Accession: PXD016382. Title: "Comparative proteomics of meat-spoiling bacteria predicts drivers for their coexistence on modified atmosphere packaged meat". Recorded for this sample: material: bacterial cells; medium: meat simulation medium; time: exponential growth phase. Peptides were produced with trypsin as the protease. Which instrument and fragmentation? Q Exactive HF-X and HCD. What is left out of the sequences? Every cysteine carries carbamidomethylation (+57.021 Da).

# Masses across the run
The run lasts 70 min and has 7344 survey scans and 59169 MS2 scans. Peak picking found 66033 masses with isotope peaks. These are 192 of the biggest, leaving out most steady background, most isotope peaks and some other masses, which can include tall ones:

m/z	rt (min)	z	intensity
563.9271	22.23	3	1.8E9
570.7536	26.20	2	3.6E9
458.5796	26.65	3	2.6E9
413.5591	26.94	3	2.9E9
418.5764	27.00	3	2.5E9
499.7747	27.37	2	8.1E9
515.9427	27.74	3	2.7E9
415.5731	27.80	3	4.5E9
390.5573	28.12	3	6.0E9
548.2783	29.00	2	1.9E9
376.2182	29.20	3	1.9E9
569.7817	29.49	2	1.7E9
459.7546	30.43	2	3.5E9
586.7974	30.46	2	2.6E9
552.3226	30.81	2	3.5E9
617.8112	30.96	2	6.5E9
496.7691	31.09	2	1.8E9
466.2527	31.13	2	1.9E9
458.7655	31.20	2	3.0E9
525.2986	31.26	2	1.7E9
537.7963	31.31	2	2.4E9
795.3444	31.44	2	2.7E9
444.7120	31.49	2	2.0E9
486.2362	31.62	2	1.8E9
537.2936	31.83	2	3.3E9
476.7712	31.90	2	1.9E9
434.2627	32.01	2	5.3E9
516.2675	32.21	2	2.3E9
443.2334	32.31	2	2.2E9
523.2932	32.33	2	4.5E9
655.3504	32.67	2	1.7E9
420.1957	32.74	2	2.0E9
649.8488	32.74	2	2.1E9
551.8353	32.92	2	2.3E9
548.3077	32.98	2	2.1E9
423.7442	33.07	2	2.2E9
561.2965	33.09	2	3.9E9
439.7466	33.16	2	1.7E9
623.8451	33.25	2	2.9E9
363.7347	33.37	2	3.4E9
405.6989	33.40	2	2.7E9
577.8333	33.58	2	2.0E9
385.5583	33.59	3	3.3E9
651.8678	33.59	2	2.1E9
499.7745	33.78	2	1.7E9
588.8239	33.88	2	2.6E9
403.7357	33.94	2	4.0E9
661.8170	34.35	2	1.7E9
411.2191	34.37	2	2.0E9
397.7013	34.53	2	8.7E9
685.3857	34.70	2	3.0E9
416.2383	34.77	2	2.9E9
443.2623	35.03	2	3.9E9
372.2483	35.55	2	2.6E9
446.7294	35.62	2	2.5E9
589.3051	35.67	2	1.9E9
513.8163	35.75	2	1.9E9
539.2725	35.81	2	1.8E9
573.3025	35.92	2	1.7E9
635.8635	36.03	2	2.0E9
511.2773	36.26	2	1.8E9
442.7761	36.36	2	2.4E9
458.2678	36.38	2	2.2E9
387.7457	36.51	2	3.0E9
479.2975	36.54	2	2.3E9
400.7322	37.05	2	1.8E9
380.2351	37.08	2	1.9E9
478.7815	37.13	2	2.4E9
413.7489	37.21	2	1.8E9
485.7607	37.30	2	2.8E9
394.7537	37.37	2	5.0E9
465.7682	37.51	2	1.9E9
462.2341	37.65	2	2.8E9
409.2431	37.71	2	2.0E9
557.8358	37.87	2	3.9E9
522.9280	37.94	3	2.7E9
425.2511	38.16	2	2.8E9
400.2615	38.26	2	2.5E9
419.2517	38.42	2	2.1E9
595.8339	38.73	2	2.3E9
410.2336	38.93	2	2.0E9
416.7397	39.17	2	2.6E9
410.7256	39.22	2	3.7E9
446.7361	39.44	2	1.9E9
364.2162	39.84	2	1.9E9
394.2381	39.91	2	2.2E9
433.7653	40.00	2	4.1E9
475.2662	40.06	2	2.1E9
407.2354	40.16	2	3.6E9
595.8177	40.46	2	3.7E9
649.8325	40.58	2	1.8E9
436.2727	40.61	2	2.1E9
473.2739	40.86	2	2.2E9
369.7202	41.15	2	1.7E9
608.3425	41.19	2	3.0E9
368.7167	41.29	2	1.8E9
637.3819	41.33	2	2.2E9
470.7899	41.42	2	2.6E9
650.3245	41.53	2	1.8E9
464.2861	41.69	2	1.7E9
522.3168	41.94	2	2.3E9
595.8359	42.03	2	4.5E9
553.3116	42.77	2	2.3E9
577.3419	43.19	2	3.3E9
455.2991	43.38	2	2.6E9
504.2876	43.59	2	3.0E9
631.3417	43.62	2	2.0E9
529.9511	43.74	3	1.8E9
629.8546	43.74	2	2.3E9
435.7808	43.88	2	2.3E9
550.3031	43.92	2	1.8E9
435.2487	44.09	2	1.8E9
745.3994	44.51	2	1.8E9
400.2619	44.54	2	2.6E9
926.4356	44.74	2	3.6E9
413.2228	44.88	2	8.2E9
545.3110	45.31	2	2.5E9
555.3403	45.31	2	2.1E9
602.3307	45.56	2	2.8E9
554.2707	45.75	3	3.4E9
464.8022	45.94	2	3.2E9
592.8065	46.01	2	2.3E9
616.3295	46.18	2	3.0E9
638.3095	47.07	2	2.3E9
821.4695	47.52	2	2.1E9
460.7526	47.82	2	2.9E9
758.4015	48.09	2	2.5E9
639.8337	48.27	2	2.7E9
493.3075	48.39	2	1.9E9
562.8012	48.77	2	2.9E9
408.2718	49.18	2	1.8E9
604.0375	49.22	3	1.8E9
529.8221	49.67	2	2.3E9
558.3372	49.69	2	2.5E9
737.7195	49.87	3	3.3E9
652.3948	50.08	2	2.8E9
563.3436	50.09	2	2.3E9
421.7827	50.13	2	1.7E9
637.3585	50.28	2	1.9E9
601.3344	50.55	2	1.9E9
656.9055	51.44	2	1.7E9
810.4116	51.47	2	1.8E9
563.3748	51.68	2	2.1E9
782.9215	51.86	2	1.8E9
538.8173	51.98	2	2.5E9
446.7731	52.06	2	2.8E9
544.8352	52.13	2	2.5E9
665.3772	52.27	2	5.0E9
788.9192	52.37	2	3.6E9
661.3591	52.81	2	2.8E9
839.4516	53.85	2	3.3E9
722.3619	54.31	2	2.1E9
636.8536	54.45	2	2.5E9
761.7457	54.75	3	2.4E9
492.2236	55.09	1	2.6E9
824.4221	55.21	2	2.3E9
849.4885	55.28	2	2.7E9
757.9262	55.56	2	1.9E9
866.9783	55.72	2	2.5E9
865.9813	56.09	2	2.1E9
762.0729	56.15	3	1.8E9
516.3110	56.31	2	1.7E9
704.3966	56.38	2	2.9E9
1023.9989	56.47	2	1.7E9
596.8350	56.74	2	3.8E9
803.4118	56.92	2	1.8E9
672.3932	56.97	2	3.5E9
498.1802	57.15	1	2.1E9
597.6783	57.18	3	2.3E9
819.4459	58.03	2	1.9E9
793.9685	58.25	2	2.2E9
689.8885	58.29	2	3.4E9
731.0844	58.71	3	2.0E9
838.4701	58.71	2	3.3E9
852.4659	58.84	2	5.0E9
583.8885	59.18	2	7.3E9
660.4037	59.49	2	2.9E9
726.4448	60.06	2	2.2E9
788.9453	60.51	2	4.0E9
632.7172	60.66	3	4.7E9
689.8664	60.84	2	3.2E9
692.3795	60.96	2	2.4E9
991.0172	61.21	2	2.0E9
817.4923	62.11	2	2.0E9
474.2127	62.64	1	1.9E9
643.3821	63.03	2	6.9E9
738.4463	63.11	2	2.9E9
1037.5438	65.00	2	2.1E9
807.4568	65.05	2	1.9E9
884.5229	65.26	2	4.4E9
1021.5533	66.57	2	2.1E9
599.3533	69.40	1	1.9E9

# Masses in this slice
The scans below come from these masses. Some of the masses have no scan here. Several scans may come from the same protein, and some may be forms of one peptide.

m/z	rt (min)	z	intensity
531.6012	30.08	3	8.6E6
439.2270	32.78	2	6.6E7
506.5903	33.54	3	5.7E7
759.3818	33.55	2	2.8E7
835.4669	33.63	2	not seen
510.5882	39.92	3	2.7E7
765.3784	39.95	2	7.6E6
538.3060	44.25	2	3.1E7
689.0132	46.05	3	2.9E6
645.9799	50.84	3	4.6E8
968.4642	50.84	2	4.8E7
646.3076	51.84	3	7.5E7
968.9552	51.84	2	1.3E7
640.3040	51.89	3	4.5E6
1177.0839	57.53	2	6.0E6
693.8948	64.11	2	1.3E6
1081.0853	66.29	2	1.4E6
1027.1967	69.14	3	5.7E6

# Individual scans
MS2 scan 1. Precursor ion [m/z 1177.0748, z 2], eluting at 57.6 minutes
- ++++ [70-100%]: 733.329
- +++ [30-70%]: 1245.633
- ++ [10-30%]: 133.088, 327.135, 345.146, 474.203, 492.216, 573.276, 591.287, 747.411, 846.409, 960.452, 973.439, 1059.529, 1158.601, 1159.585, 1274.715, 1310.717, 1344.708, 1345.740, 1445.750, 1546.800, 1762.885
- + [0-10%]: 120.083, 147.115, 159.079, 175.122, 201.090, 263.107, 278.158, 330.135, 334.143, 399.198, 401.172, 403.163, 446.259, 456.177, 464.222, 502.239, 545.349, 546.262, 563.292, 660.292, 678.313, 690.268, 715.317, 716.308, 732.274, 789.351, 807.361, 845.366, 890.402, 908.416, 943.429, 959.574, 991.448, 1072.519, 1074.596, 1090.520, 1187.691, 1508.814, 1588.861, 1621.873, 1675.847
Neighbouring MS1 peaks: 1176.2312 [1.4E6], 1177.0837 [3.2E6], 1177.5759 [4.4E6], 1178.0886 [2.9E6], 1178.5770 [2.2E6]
Peak labels: y6 733.329, y11 1245.633, y9 1059.529, y8 960.452, y7 846.409, b5 492.216, b6 591.287, b4 345.146, b5-H2O 474.203, y12 1344.708, y10 1158.601, y13 1445.750, y16 1762.885, b6-H2O 573.276, y14 1546.800, b4-H2O 327.135, b11-H2O 1090.520, a5 464.222, PNDE internal 456.177, b8-H2O 789.351, b10-H2O 991.448, F immonium 120.083, b8 807.361, y6-NH3 716.308, b2 159.079, a6 563.292, y1 147.115, b9 908.416, b9-H2O 890.402, y8-NH3 943.429, ADF internal 334.143, y2 278.158, y6-H2O 715.317, b7 678.313, y15 1675.847, DF internal 263.107
Rank 1: SAADFVSETTVSVVNLPNDEMK (0.90)
From: Ribonuclease Y (rny, A0A1D2LR56)

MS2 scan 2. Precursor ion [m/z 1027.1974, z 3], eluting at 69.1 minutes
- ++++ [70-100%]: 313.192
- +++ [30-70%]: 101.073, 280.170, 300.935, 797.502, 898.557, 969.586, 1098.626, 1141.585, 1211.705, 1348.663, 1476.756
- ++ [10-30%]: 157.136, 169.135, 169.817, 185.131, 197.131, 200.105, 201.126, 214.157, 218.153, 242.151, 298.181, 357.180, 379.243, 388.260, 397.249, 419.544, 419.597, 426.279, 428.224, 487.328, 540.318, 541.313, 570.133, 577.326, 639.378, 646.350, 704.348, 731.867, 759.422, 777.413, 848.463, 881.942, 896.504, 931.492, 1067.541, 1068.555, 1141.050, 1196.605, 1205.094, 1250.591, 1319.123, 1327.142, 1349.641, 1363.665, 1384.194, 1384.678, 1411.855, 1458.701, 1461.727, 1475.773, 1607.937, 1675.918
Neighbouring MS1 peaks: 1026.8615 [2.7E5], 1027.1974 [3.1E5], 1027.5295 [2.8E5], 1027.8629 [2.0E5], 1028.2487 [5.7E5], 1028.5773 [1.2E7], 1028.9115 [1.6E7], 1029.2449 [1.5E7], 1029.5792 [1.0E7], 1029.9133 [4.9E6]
Peak labels: b3 313.192, y12 1348.663, Q immonium 101.073, y24++ 1327.142, y4 388.260, y20++ 1067.541, y21++ 1141.050, y22++ 1205.094, y7 759.422, a2 157.136, b4 426.279, y2-NH3 201.126, y22-NH3++ 1196.605, y6 646.350, y2 218.153, b5 541.313, b2 185.131, y16++ 881.942, y13 1461.727, AVA internal 242.151, y8 896.504, QID internal 357.180
Rank 1: LAQIDEQFGNSLSTLISDSYHIEEAVAK as its M+1 isotope (0.90)
From: Alanine dehydrogenase (ald, A0A1D2KR64)

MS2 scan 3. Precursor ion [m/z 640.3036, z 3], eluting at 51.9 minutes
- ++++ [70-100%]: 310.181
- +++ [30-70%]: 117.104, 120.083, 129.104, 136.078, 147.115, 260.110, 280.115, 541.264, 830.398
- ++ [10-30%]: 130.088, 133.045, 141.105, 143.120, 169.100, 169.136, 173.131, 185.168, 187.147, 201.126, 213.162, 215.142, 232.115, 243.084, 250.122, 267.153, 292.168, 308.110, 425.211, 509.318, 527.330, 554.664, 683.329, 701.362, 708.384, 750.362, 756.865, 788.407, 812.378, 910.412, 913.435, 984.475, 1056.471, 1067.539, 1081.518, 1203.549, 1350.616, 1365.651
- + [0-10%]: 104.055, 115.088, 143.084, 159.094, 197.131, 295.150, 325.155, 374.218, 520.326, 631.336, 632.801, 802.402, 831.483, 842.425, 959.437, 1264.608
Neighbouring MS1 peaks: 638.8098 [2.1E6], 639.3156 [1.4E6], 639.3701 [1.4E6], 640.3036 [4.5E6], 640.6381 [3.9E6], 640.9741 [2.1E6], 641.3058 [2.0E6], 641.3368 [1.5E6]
Peak labels: y2 310.181, F immonium 120.083, b2 260.110, y6 830.398, y1 147.115, y1-H2O 129.104, Y immonium 136.078, CF-CO internal 280.115, y12++ 756.865, a2 232.115, y11++ 683.329, FF-CO internal 267.153, y1-NH3 130.088, y3 425.211, CF internal 308.110, y14++ 910.412, y11 1365.651, y5 701.362, C(cam) immonium 133.045, y2-H2O 292.168, FF internal 295.150, y10++ 632.801, y10 1264.608
Rank 1: VCFFTSN(-17.03)HIEYIDYK (0.70)
From: Small ribosomal subunit protein bS18 (rpsR, A0A1D2JZ32), if the peptide is right

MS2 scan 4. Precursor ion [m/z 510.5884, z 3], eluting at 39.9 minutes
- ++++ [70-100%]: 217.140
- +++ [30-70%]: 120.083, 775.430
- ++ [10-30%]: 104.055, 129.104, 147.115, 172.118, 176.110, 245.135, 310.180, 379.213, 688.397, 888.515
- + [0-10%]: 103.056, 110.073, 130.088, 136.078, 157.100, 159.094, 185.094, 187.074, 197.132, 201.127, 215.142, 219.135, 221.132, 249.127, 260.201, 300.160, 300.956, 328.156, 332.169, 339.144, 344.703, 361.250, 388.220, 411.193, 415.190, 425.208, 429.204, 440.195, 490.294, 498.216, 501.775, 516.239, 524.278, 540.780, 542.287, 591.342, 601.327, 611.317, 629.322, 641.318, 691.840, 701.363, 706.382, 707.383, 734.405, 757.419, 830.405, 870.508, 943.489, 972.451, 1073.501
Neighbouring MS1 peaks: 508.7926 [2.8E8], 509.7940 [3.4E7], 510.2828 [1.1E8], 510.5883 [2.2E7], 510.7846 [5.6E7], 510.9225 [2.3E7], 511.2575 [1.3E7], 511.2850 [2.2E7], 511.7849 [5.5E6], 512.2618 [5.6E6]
Peak labels: F immonium 120.083, y2 310.180, y1 147.115, y1-H2O 129.104, Y immonium 136.078, a2 221.132, y1-NH3 130.088, H immonium 110.073, y6 830.405, y11++ 691.840, SNH internal 339.144, y3 425.208, y7 943.489, b2 249.127, y8++ 540.780, y10++ 641.318, TSNH internal 440.195, y5 701.363
Rank 1: FTSNHIEYIDYK (0.99)
From: Small ribosomal subunit protein bS18 (rpsR, A0A1D2JZ32)

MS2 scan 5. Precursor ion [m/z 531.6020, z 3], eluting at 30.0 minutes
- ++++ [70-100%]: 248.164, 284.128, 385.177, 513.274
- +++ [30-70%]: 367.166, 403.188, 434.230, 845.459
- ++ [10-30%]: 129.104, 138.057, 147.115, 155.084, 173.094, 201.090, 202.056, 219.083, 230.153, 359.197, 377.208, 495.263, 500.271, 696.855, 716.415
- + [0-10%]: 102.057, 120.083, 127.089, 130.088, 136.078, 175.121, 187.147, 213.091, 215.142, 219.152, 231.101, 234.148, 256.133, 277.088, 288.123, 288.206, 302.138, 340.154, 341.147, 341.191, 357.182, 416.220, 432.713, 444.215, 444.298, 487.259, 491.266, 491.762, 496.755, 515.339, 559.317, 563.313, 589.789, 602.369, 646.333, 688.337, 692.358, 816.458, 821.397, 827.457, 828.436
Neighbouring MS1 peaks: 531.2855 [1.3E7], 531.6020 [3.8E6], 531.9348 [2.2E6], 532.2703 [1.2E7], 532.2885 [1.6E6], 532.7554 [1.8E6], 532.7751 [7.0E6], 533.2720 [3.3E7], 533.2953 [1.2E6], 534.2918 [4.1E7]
Peak labels: b3-H2O 284.128, y1-H2O 129.104, a2 173.094, b2 201.090, y1 147.115, y12++ 696.855, y2 234.148, E immonium 102.057, y10++ 589.789, y1-NH3 130.088, y7 821.397, y11++ 646.333, b3 302.138, y12-NH3++ 688.337, y6 692.358, y5 563.313
Rank 1: AETLDNKEESLESK (0.99)
From: Ribonuclease Y (rny, A0A1D2LR56)
Another precursor seems to contribute: AM(+15.99)ENSAGVLR (2+), giving y1 175.121, b2 219.083, y2 288.206, y4 444.298, y5 515.339, y6 602.369, y7 716.415, y8 845.459

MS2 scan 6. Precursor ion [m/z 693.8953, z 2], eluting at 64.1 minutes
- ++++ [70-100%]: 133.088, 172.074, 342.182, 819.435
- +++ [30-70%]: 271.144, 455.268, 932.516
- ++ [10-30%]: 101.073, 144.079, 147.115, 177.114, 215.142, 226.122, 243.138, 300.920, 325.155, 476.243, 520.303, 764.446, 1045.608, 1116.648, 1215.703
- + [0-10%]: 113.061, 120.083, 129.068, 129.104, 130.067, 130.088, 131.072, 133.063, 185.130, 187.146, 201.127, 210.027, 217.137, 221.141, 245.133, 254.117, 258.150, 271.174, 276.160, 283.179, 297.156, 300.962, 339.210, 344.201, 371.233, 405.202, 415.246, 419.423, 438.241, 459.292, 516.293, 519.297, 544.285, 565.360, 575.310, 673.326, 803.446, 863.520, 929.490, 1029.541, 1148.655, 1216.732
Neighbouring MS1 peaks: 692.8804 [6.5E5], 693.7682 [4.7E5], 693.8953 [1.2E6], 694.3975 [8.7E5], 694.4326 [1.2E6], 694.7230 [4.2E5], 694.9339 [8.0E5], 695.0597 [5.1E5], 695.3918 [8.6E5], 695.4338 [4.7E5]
Peak labels: b3 342.182, y7 819.435, b1 172.074, b2 271.144, y8 932.516, b4 455.268, b3-NH3 325.155, y10 1116.648, y9 1045.608, a1 144.079, y4 476.243, y1 147.115, y11 1215.703, Q immonium 101.073, PFV internal 344.201, b2-NH3 254.117, F immonium 120.083, b4-NH3 438.241, PFVAE internal 544.285, y5 575.310, PFVAEE internal 673.326, PF internal 245.133, y2-H2O 258.150, y3 405.202, PF-CO internal 217.137, y1-H2O 129.104, y2 276.160, y1-NH3 130.088, AL internal 185.130
Rank 1: (+43.01)-QVALLPFVAEEK (0.90)
From: Small ribosomal subunit protein bS18 (rpsR, A0A1D2JZ32)

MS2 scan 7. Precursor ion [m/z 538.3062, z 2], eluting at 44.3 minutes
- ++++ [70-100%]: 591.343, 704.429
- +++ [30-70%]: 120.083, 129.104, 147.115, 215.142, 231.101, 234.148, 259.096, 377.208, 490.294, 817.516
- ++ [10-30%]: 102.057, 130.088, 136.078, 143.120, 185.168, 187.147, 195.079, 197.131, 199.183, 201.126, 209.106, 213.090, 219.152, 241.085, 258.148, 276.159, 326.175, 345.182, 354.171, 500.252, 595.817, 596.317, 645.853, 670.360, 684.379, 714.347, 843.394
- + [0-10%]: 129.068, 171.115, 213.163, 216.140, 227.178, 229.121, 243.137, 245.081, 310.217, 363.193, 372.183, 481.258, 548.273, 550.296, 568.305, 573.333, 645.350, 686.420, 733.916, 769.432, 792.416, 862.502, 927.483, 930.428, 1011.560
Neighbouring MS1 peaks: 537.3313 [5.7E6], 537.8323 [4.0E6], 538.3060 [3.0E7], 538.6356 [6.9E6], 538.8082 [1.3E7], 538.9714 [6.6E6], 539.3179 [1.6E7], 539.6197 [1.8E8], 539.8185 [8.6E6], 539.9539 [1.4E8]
Peak labels: y5 591.343, y6 704.429, y1 147.115, y3 377.208, b2 259.096, a2 231.101, y1-H2O 129.104, LT internal 215.142, y4 490.294, y7 817.516, b2-H2O 241.085, b3-H2O 354.171, y1-NH3 130.088, LT-H2O internal 197.131, a1 102.057, y2 276.159, IL-CO internal 199.183, y2-H2O 258.148, LT-CO internal 187.147, y6-H2O 686.420, y5-H2O 573.333, EI internal 243.137, b3 372.183, IL internal 227.178, b5-H2O 568.305
Rank 1: EEILTLTEK (0.99)
From: Ribonuclease Y (rny, A0A1D2LR56)

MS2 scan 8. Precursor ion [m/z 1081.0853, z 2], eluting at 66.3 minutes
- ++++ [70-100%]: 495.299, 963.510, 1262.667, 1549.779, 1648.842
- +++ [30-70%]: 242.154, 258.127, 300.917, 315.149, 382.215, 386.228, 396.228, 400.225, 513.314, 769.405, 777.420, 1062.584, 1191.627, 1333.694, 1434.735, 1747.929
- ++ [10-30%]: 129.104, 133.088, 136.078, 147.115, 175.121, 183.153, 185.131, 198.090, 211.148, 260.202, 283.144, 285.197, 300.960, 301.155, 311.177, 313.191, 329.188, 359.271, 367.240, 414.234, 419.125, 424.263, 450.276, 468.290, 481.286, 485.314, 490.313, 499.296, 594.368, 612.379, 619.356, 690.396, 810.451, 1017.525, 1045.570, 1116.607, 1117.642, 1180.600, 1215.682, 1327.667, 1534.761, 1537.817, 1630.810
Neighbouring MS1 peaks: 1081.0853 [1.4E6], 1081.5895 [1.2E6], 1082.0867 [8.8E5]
Peak labels: b6-H2O 495.299, y15 1648.842, y14 1549.779, y8 963.510, y11 1262.667, y16 1747.929, y7 777.420, b6 513.314, b5-H2O 396.228, y9 1062.584, y13 1434.735, y12 1333.694, y10 1191.627, b3 242.154, b7-H2O 594.368, y4 490.313, b5 414.234, a6 485.314, y5 619.356, a4 285.197, y6 690.396, b4 313.191, y1 147.115, b2 185.131, GATV internal 329.188, y1-H2O 129.104, b7 612.379, y3 359.271, y2 260.202, AGAT internal 301.155, b9-H2O 810.451
Rank 1: LAGATVVDTAAEVWSAEMVIK (0.99)
From: Alanine dehydrogenase (ald, A0A1D2KR64)

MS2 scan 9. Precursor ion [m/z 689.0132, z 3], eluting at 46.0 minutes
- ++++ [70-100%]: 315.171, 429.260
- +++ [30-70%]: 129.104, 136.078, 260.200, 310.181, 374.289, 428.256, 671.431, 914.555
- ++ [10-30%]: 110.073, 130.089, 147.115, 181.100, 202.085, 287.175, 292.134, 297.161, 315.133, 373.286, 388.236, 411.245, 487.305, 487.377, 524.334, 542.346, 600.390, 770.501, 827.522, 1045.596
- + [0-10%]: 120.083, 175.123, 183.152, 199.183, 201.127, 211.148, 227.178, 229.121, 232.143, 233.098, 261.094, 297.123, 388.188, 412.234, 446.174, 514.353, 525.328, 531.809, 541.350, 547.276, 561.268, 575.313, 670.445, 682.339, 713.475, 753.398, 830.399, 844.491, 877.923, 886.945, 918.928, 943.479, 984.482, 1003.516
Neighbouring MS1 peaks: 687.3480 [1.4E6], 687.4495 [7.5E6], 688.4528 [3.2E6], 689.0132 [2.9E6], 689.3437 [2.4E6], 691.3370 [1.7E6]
Peak labels: y1-H2O 129.104, Y immonium 136.078, y2 310.181, y1 147.115, H immonium 110.073, y1-NH3 130.089, b14++ 877.923, y6 830.399, F immonium 120.083, b5 682.339, b9++ 561.268, y7 943.479, b2-NH3 211.148, y14++ 918.928, b8 984.482
Rank 1: KVCFFTSNHIEYIDYK as its M+1 isotope (0.85)
From: Small ribosomal subunit protein bS18 (rpsR, A0A1D2JZ32)

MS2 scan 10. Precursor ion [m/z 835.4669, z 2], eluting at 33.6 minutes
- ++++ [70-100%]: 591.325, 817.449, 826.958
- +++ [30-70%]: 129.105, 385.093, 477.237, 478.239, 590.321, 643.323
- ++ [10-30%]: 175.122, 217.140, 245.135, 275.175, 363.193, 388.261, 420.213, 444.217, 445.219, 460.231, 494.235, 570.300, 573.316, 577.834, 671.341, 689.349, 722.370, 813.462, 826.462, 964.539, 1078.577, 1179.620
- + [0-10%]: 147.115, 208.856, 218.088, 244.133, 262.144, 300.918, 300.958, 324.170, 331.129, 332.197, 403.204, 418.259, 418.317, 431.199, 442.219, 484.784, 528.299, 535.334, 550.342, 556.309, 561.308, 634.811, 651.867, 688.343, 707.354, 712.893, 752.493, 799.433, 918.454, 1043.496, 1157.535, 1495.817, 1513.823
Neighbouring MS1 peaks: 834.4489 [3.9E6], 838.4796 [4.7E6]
Peak labels: prec-NH3++ 826.958, y7-NH3 643.323, y1 175.122, prec-H2O++ 826.462, b7 752.493, b13-NH3++ 561.308, y11 918.454, y17 1513.823, b16++ 712.893, b17 1495.817
Rank 1: RGNVVIIGGGSAGTNAAR (0.60)
From: Alanine dehydrogenase (ald, A0A1D2KR64), if the peptide is right

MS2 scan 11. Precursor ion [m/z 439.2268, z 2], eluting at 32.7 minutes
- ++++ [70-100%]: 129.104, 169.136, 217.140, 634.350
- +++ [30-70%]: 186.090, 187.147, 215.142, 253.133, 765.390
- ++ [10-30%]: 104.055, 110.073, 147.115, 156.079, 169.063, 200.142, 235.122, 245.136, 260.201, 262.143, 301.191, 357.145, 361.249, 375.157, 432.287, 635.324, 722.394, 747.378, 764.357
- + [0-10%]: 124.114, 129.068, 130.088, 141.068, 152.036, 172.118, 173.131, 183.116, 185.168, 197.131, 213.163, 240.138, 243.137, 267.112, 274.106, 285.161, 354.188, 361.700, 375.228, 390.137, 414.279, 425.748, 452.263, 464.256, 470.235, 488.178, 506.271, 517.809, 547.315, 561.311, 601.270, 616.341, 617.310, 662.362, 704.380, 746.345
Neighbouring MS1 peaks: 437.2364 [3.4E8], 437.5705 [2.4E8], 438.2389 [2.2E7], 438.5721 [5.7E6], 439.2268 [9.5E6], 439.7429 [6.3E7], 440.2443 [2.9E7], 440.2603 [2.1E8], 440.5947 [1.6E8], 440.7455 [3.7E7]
Peak labels: y1-H2O 129.104, a2 215.142, y1 147.115, y6 764.357, y2 262.143, M immonium 104.055, b2 243.137, y1-NH3 130.088, y3 375.228, y6-H2O 746.345, y4 506.271, y5-H2O 617.310
Rank 1: IEEMIDK (0.90)
From: Ribonuclease Y (rny, A0A1D2LR56)
Another precursor seems to contribute: IMSDATLK (2+), giving b2 245.136, y2 260.201, y3 361.249, y4 432.287, y5 547.315, y6 634.350, y7 765.390

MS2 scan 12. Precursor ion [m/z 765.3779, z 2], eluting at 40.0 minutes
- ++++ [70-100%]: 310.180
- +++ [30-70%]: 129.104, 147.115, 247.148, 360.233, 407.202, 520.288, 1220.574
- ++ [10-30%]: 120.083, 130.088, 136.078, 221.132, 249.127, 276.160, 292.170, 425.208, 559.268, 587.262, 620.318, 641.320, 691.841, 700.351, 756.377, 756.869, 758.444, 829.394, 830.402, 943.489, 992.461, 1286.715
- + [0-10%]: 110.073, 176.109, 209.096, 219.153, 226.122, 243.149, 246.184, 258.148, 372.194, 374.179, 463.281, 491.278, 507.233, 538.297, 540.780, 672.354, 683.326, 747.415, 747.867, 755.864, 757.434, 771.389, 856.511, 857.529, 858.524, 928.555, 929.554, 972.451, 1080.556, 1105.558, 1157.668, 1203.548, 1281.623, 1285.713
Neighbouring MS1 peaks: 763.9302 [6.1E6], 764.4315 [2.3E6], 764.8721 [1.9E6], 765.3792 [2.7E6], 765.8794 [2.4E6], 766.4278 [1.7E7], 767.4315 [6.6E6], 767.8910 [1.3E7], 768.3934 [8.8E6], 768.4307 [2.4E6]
The same neutral mass as scan 4, at another charge and at about the same time. Shared peaks include scan 4's y1, y2, y3, y6, y7, y8++, y10++ and y11++.
Peak labels: y2 310.180, y1 147.115, y3-H2O 407.202, y1-H2O 129.104, y4-H2O 520.288, b10 1220.574, Y immonium 136.078, y3 425.208, y6 830.402, prec-NH3++ 756.869, y1-NH3 130.088, prec-H2O++ 756.377, b6 700.351, b5 587.262, a2 221.132, y7 943.489, F immonium 120.083, b7 829.394, a5 559.268, y10++ 641.320, b2 249.127, b8 992.461, y2-H2O 292.170, y11++ 691.841, y8 1080.556, y10 1281.623, a6 672.354, b9 1105.558, H immonium 110.073, b6-NH3 683.326, b10-NH3 1203.548, y4 538.297, y8++ 540.780
Rank 1: FTSNHIEYIDYK (0.99)
From: Small ribosomal subunit protein bS18 (rpsR, A0A1D2JZ32)

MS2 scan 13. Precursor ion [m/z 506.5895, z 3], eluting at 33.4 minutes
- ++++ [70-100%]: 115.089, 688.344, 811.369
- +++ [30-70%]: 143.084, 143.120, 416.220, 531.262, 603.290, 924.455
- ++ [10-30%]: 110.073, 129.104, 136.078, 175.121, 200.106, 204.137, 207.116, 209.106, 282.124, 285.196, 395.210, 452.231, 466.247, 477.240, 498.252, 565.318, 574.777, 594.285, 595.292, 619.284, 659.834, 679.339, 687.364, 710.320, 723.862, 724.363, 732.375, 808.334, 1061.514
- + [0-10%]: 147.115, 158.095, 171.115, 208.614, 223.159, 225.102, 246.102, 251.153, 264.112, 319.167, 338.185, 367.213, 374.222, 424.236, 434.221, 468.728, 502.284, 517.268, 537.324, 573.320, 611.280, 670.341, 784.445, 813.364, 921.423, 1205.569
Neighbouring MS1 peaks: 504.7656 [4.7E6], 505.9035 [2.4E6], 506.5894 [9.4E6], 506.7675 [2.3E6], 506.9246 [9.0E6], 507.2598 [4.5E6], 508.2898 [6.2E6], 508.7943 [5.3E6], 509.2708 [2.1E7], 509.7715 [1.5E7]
Peak labels: a2 115.089, y12++ 688.344, y6 811.369, b2 143.084, y7 924.455, y10++ 603.290, GI-CO internal 143.120, y8++ 531.262, GSH internal 282.124, y4 595.292, H immonium 110.073, b3 200.106, y1 175.121, Y immonium 136.078, y13++ isotope 724.363, y13++ 723.862, y5 710.320, y11++ 659.834, y10-H2O++ 594.285, IGSH internal 395.210, y8 1061.514, y3 466.247, y12-H2O++ 679.339, y9++ 574.777, SH internal 225.102, HI-CO internal 223.159, HI internal 251.153, GSH-H2O internal 264.112, GI internal 171.115, y2 338.185, y10 1205.569, y1-NH3 158.095
Rank 1: AAGIGSHITDEQYR (0.99)
From: Alanine dehydrogenase (ald, A0A1D2KR64)

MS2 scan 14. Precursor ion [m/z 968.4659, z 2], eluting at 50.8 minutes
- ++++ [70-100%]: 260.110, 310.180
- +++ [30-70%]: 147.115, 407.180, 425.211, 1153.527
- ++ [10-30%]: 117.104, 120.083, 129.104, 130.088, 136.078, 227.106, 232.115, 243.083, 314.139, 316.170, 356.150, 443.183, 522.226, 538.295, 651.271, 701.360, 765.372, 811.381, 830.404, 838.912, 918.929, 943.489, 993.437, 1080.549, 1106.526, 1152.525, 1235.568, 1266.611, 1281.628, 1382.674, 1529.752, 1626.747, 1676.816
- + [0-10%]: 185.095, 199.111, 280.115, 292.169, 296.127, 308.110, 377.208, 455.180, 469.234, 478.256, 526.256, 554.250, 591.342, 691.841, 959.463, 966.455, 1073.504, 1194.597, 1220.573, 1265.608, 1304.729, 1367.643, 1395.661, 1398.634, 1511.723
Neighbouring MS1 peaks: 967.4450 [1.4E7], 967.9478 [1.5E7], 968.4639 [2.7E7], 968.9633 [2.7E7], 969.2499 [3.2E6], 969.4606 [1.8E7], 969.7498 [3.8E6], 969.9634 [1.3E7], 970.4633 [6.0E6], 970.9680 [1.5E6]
Compared with scan 4, this peptide measures about 406.17 Da heavier. Shared peaks include that scan's y1, y2, y3, y5, y6, y7 and y11++.
Peak labels: y2 310.180, b2 260.110, y3 425.211, b3 407.180, y1 147.115, F immonium 120.083, y1-H2O 129.104, y6 830.404, y11 1382.674, b13 1626.747, Y immonium 136.078, y5 701.360, y13++ 838.912, y10 1281.628, y14++ 918.929, y1-NH3 130.088, a2 232.115, b10 1235.568, y12 1529.752, y4 538.295, y8 1080.549, b8 993.437, y13 1676.816, y7 943.489, b9 1106.526, y12++ 765.372, b11 1398.634, b12 1511.723, y2-H2O 292.169, y9 1194.597, prec-H2O++ 959.463, CF internal 308.110, CFF internal 455.180, a4 526.256, y11++ 691.841, CF-CO internal 280.115, b4 554.250
Rank 1: VCFFTSNHIEYIDYK (0.99)
From: Small ribosomal subunit protein bS18 (rpsR, A0A1D2JZ32)
Another precursor seems to contribute: EPSPEEIGEEMDLTTEK (2+), giving b2 227.106, b3 314.139, y3 377.208, y4 478.256, y5 591.342, y8 966.455, y10 1152.525, y11 1265.608

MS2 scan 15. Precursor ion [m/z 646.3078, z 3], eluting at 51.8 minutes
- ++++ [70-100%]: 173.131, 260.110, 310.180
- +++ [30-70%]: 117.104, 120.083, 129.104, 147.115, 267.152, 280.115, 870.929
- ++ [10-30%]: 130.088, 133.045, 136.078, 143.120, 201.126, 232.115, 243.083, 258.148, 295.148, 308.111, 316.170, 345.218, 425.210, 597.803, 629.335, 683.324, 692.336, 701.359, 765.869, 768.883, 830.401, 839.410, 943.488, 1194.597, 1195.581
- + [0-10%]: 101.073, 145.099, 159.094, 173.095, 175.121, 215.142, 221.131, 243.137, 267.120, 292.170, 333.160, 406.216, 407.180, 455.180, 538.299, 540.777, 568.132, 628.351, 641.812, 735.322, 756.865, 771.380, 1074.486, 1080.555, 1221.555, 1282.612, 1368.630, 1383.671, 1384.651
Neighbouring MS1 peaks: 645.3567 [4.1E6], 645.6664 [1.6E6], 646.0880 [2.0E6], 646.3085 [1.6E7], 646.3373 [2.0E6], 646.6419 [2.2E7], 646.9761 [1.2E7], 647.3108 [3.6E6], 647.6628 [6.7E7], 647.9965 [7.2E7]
Relative to scan 14, this peptide measures about 0.98 Da heavier. The peaks in common include that scan's y1, y2, y3, y4, y5, y6, y7 and y8. Shifted by that mass, divided by the ion's charge: that scan's y9 to 1195.581, y10 to 1282.612, y11 to 1383.671, y11++ to 692.336, y12++ to 765.869.
Peak labels: y2 310.180, b2 260.110, F immonium 120.083, y1 147.115, y1-H2O 129.104, CF-CO internal 280.115, FF-CO internal 267.152, a2 232.115, y6 830.401, y7 943.488, CF internal 308.111, y3 425.210, Y immonium 136.078, y11++ 692.336, FF internal 295.148, y12++ 765.869, y1-NH3 130.088, y5 701.359, y13++ 839.410, C(cam) immonium 133.045, y9 1195.581, y11-H2O++ 683.324, y10 1282.612, y10++ 641.812, b3 407.180, y11 1383.671, y8 1080.555, IE internal 243.137, y2-H2O 292.170, IE-CO internal 215.142, y8++ 540.777, y12-H2O++ 756.865, CFF internal 455.180, y4 538.299
Rank 1: VCFFTSN(+0.98)HIEYIDYK (0.90)
From: Small ribosomal subunit protein bS18 (rpsR, A0A1D2JZ32)

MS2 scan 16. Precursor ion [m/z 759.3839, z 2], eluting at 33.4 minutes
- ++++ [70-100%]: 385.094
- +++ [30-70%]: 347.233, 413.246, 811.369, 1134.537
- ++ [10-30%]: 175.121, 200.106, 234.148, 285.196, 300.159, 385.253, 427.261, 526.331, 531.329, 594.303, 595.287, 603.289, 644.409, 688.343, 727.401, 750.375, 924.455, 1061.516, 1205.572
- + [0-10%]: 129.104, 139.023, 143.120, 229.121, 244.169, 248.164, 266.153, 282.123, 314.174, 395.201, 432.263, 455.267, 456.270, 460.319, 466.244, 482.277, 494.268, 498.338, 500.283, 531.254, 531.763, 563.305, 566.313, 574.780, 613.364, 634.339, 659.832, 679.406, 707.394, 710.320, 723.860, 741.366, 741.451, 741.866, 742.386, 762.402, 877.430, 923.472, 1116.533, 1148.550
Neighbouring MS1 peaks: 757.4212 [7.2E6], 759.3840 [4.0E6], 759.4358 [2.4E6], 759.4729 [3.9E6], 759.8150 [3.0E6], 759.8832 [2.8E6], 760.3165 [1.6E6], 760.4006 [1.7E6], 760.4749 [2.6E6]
The same neutral mass as scan 13, at another charge and at about the same time. The peaks in common include that scan's y7, y8, y9++, y10, y10++, y11++, y12++ and y13++.
Peak labels: y6 811.369, y10 1205.572, y12++ 688.343, y7 924.455, y4 595.287, y10++ 603.289, prec-H2O++ 750.375, y8 1061.516, b7 594.303, b3 200.106, y1 175.121, b8 707.394, y9 1148.550, y13++ 723.860, y9++ 574.780, y5 710.320, y11++ 659.832, a7 566.313, b10 923.472, y3 466.244, GSH internal 282.123
Rank 1: AAGIGSHITDEQYR (0.99)
From: Alanine dehydrogenase (ald, A0A1D2KR64)

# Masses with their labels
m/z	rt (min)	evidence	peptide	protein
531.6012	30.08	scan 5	AETLDNKEESLESK	rny
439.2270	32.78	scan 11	IEEMIDK	rny
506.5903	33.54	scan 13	AAGIGSHITDEQYR	ald
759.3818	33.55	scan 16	AAGIGSHITDEQYR	ald
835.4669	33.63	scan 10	RGNVVIIGGGSAGTNAAR (uncertain)	ald, if the peptide is right
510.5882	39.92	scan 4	FTSNHIEYIDYK	rpsR
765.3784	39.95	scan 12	FTSNHIEYIDYK	rpsR
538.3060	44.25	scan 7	EEILTLTEK	rny
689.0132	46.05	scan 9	KVCFFTSNHIEYIDYK as its M+1 isotope	rpsR
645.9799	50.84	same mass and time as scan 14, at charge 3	VCFFTSNHIEYIDYK	rpsR
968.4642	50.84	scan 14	VCFFTSNHIEYIDYK	rpsR
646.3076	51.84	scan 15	VCFFTSN(+0.98)HIEYIDYK	rpsR
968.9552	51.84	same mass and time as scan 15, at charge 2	VCFFTSN(+0.98)HIEYIDYK	rpsR
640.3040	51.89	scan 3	VCFFTSN(-17.03)HIEYIDYK (uncertain)	rpsR, if the peptide is right
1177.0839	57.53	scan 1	SAADFVSETTVSVVNLPNDEMK	rny
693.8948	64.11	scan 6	(+43.01)-QVALLPFVAEEK	rpsR
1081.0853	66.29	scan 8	LAGATVVDTAAEVWSAEMVIK	ald
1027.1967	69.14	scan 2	LAQIDEQFGNSLSTLISDSYHIEEAVAK as its M+1 isotope	ald

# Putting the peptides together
- Scans 1, 5, 7 and 11: 4 peptides of Ribonuclease Y (rny, A0A1D2LR56). These scans cover residues 102-115, 157-165, 201-222 and 284-290 of its 520 residues.
- Scans 2, 8, 13 and 16: 3 peptides of Alanine dehydrogenase (ald, A0A1D2KR64). These scans cover residues 38-72 and 203-230 of its 371 residues. Scan 10 may belong here too.
- Scans 4, 6, 9, 12, 14 and 15: 4 peptides of Small ribosomal subunit protein bS18 (rpsR, A0A1D2JZ32). These scans cover residues 13-28 and 68-79 of its 79 residues. Scan 3 may belong here too.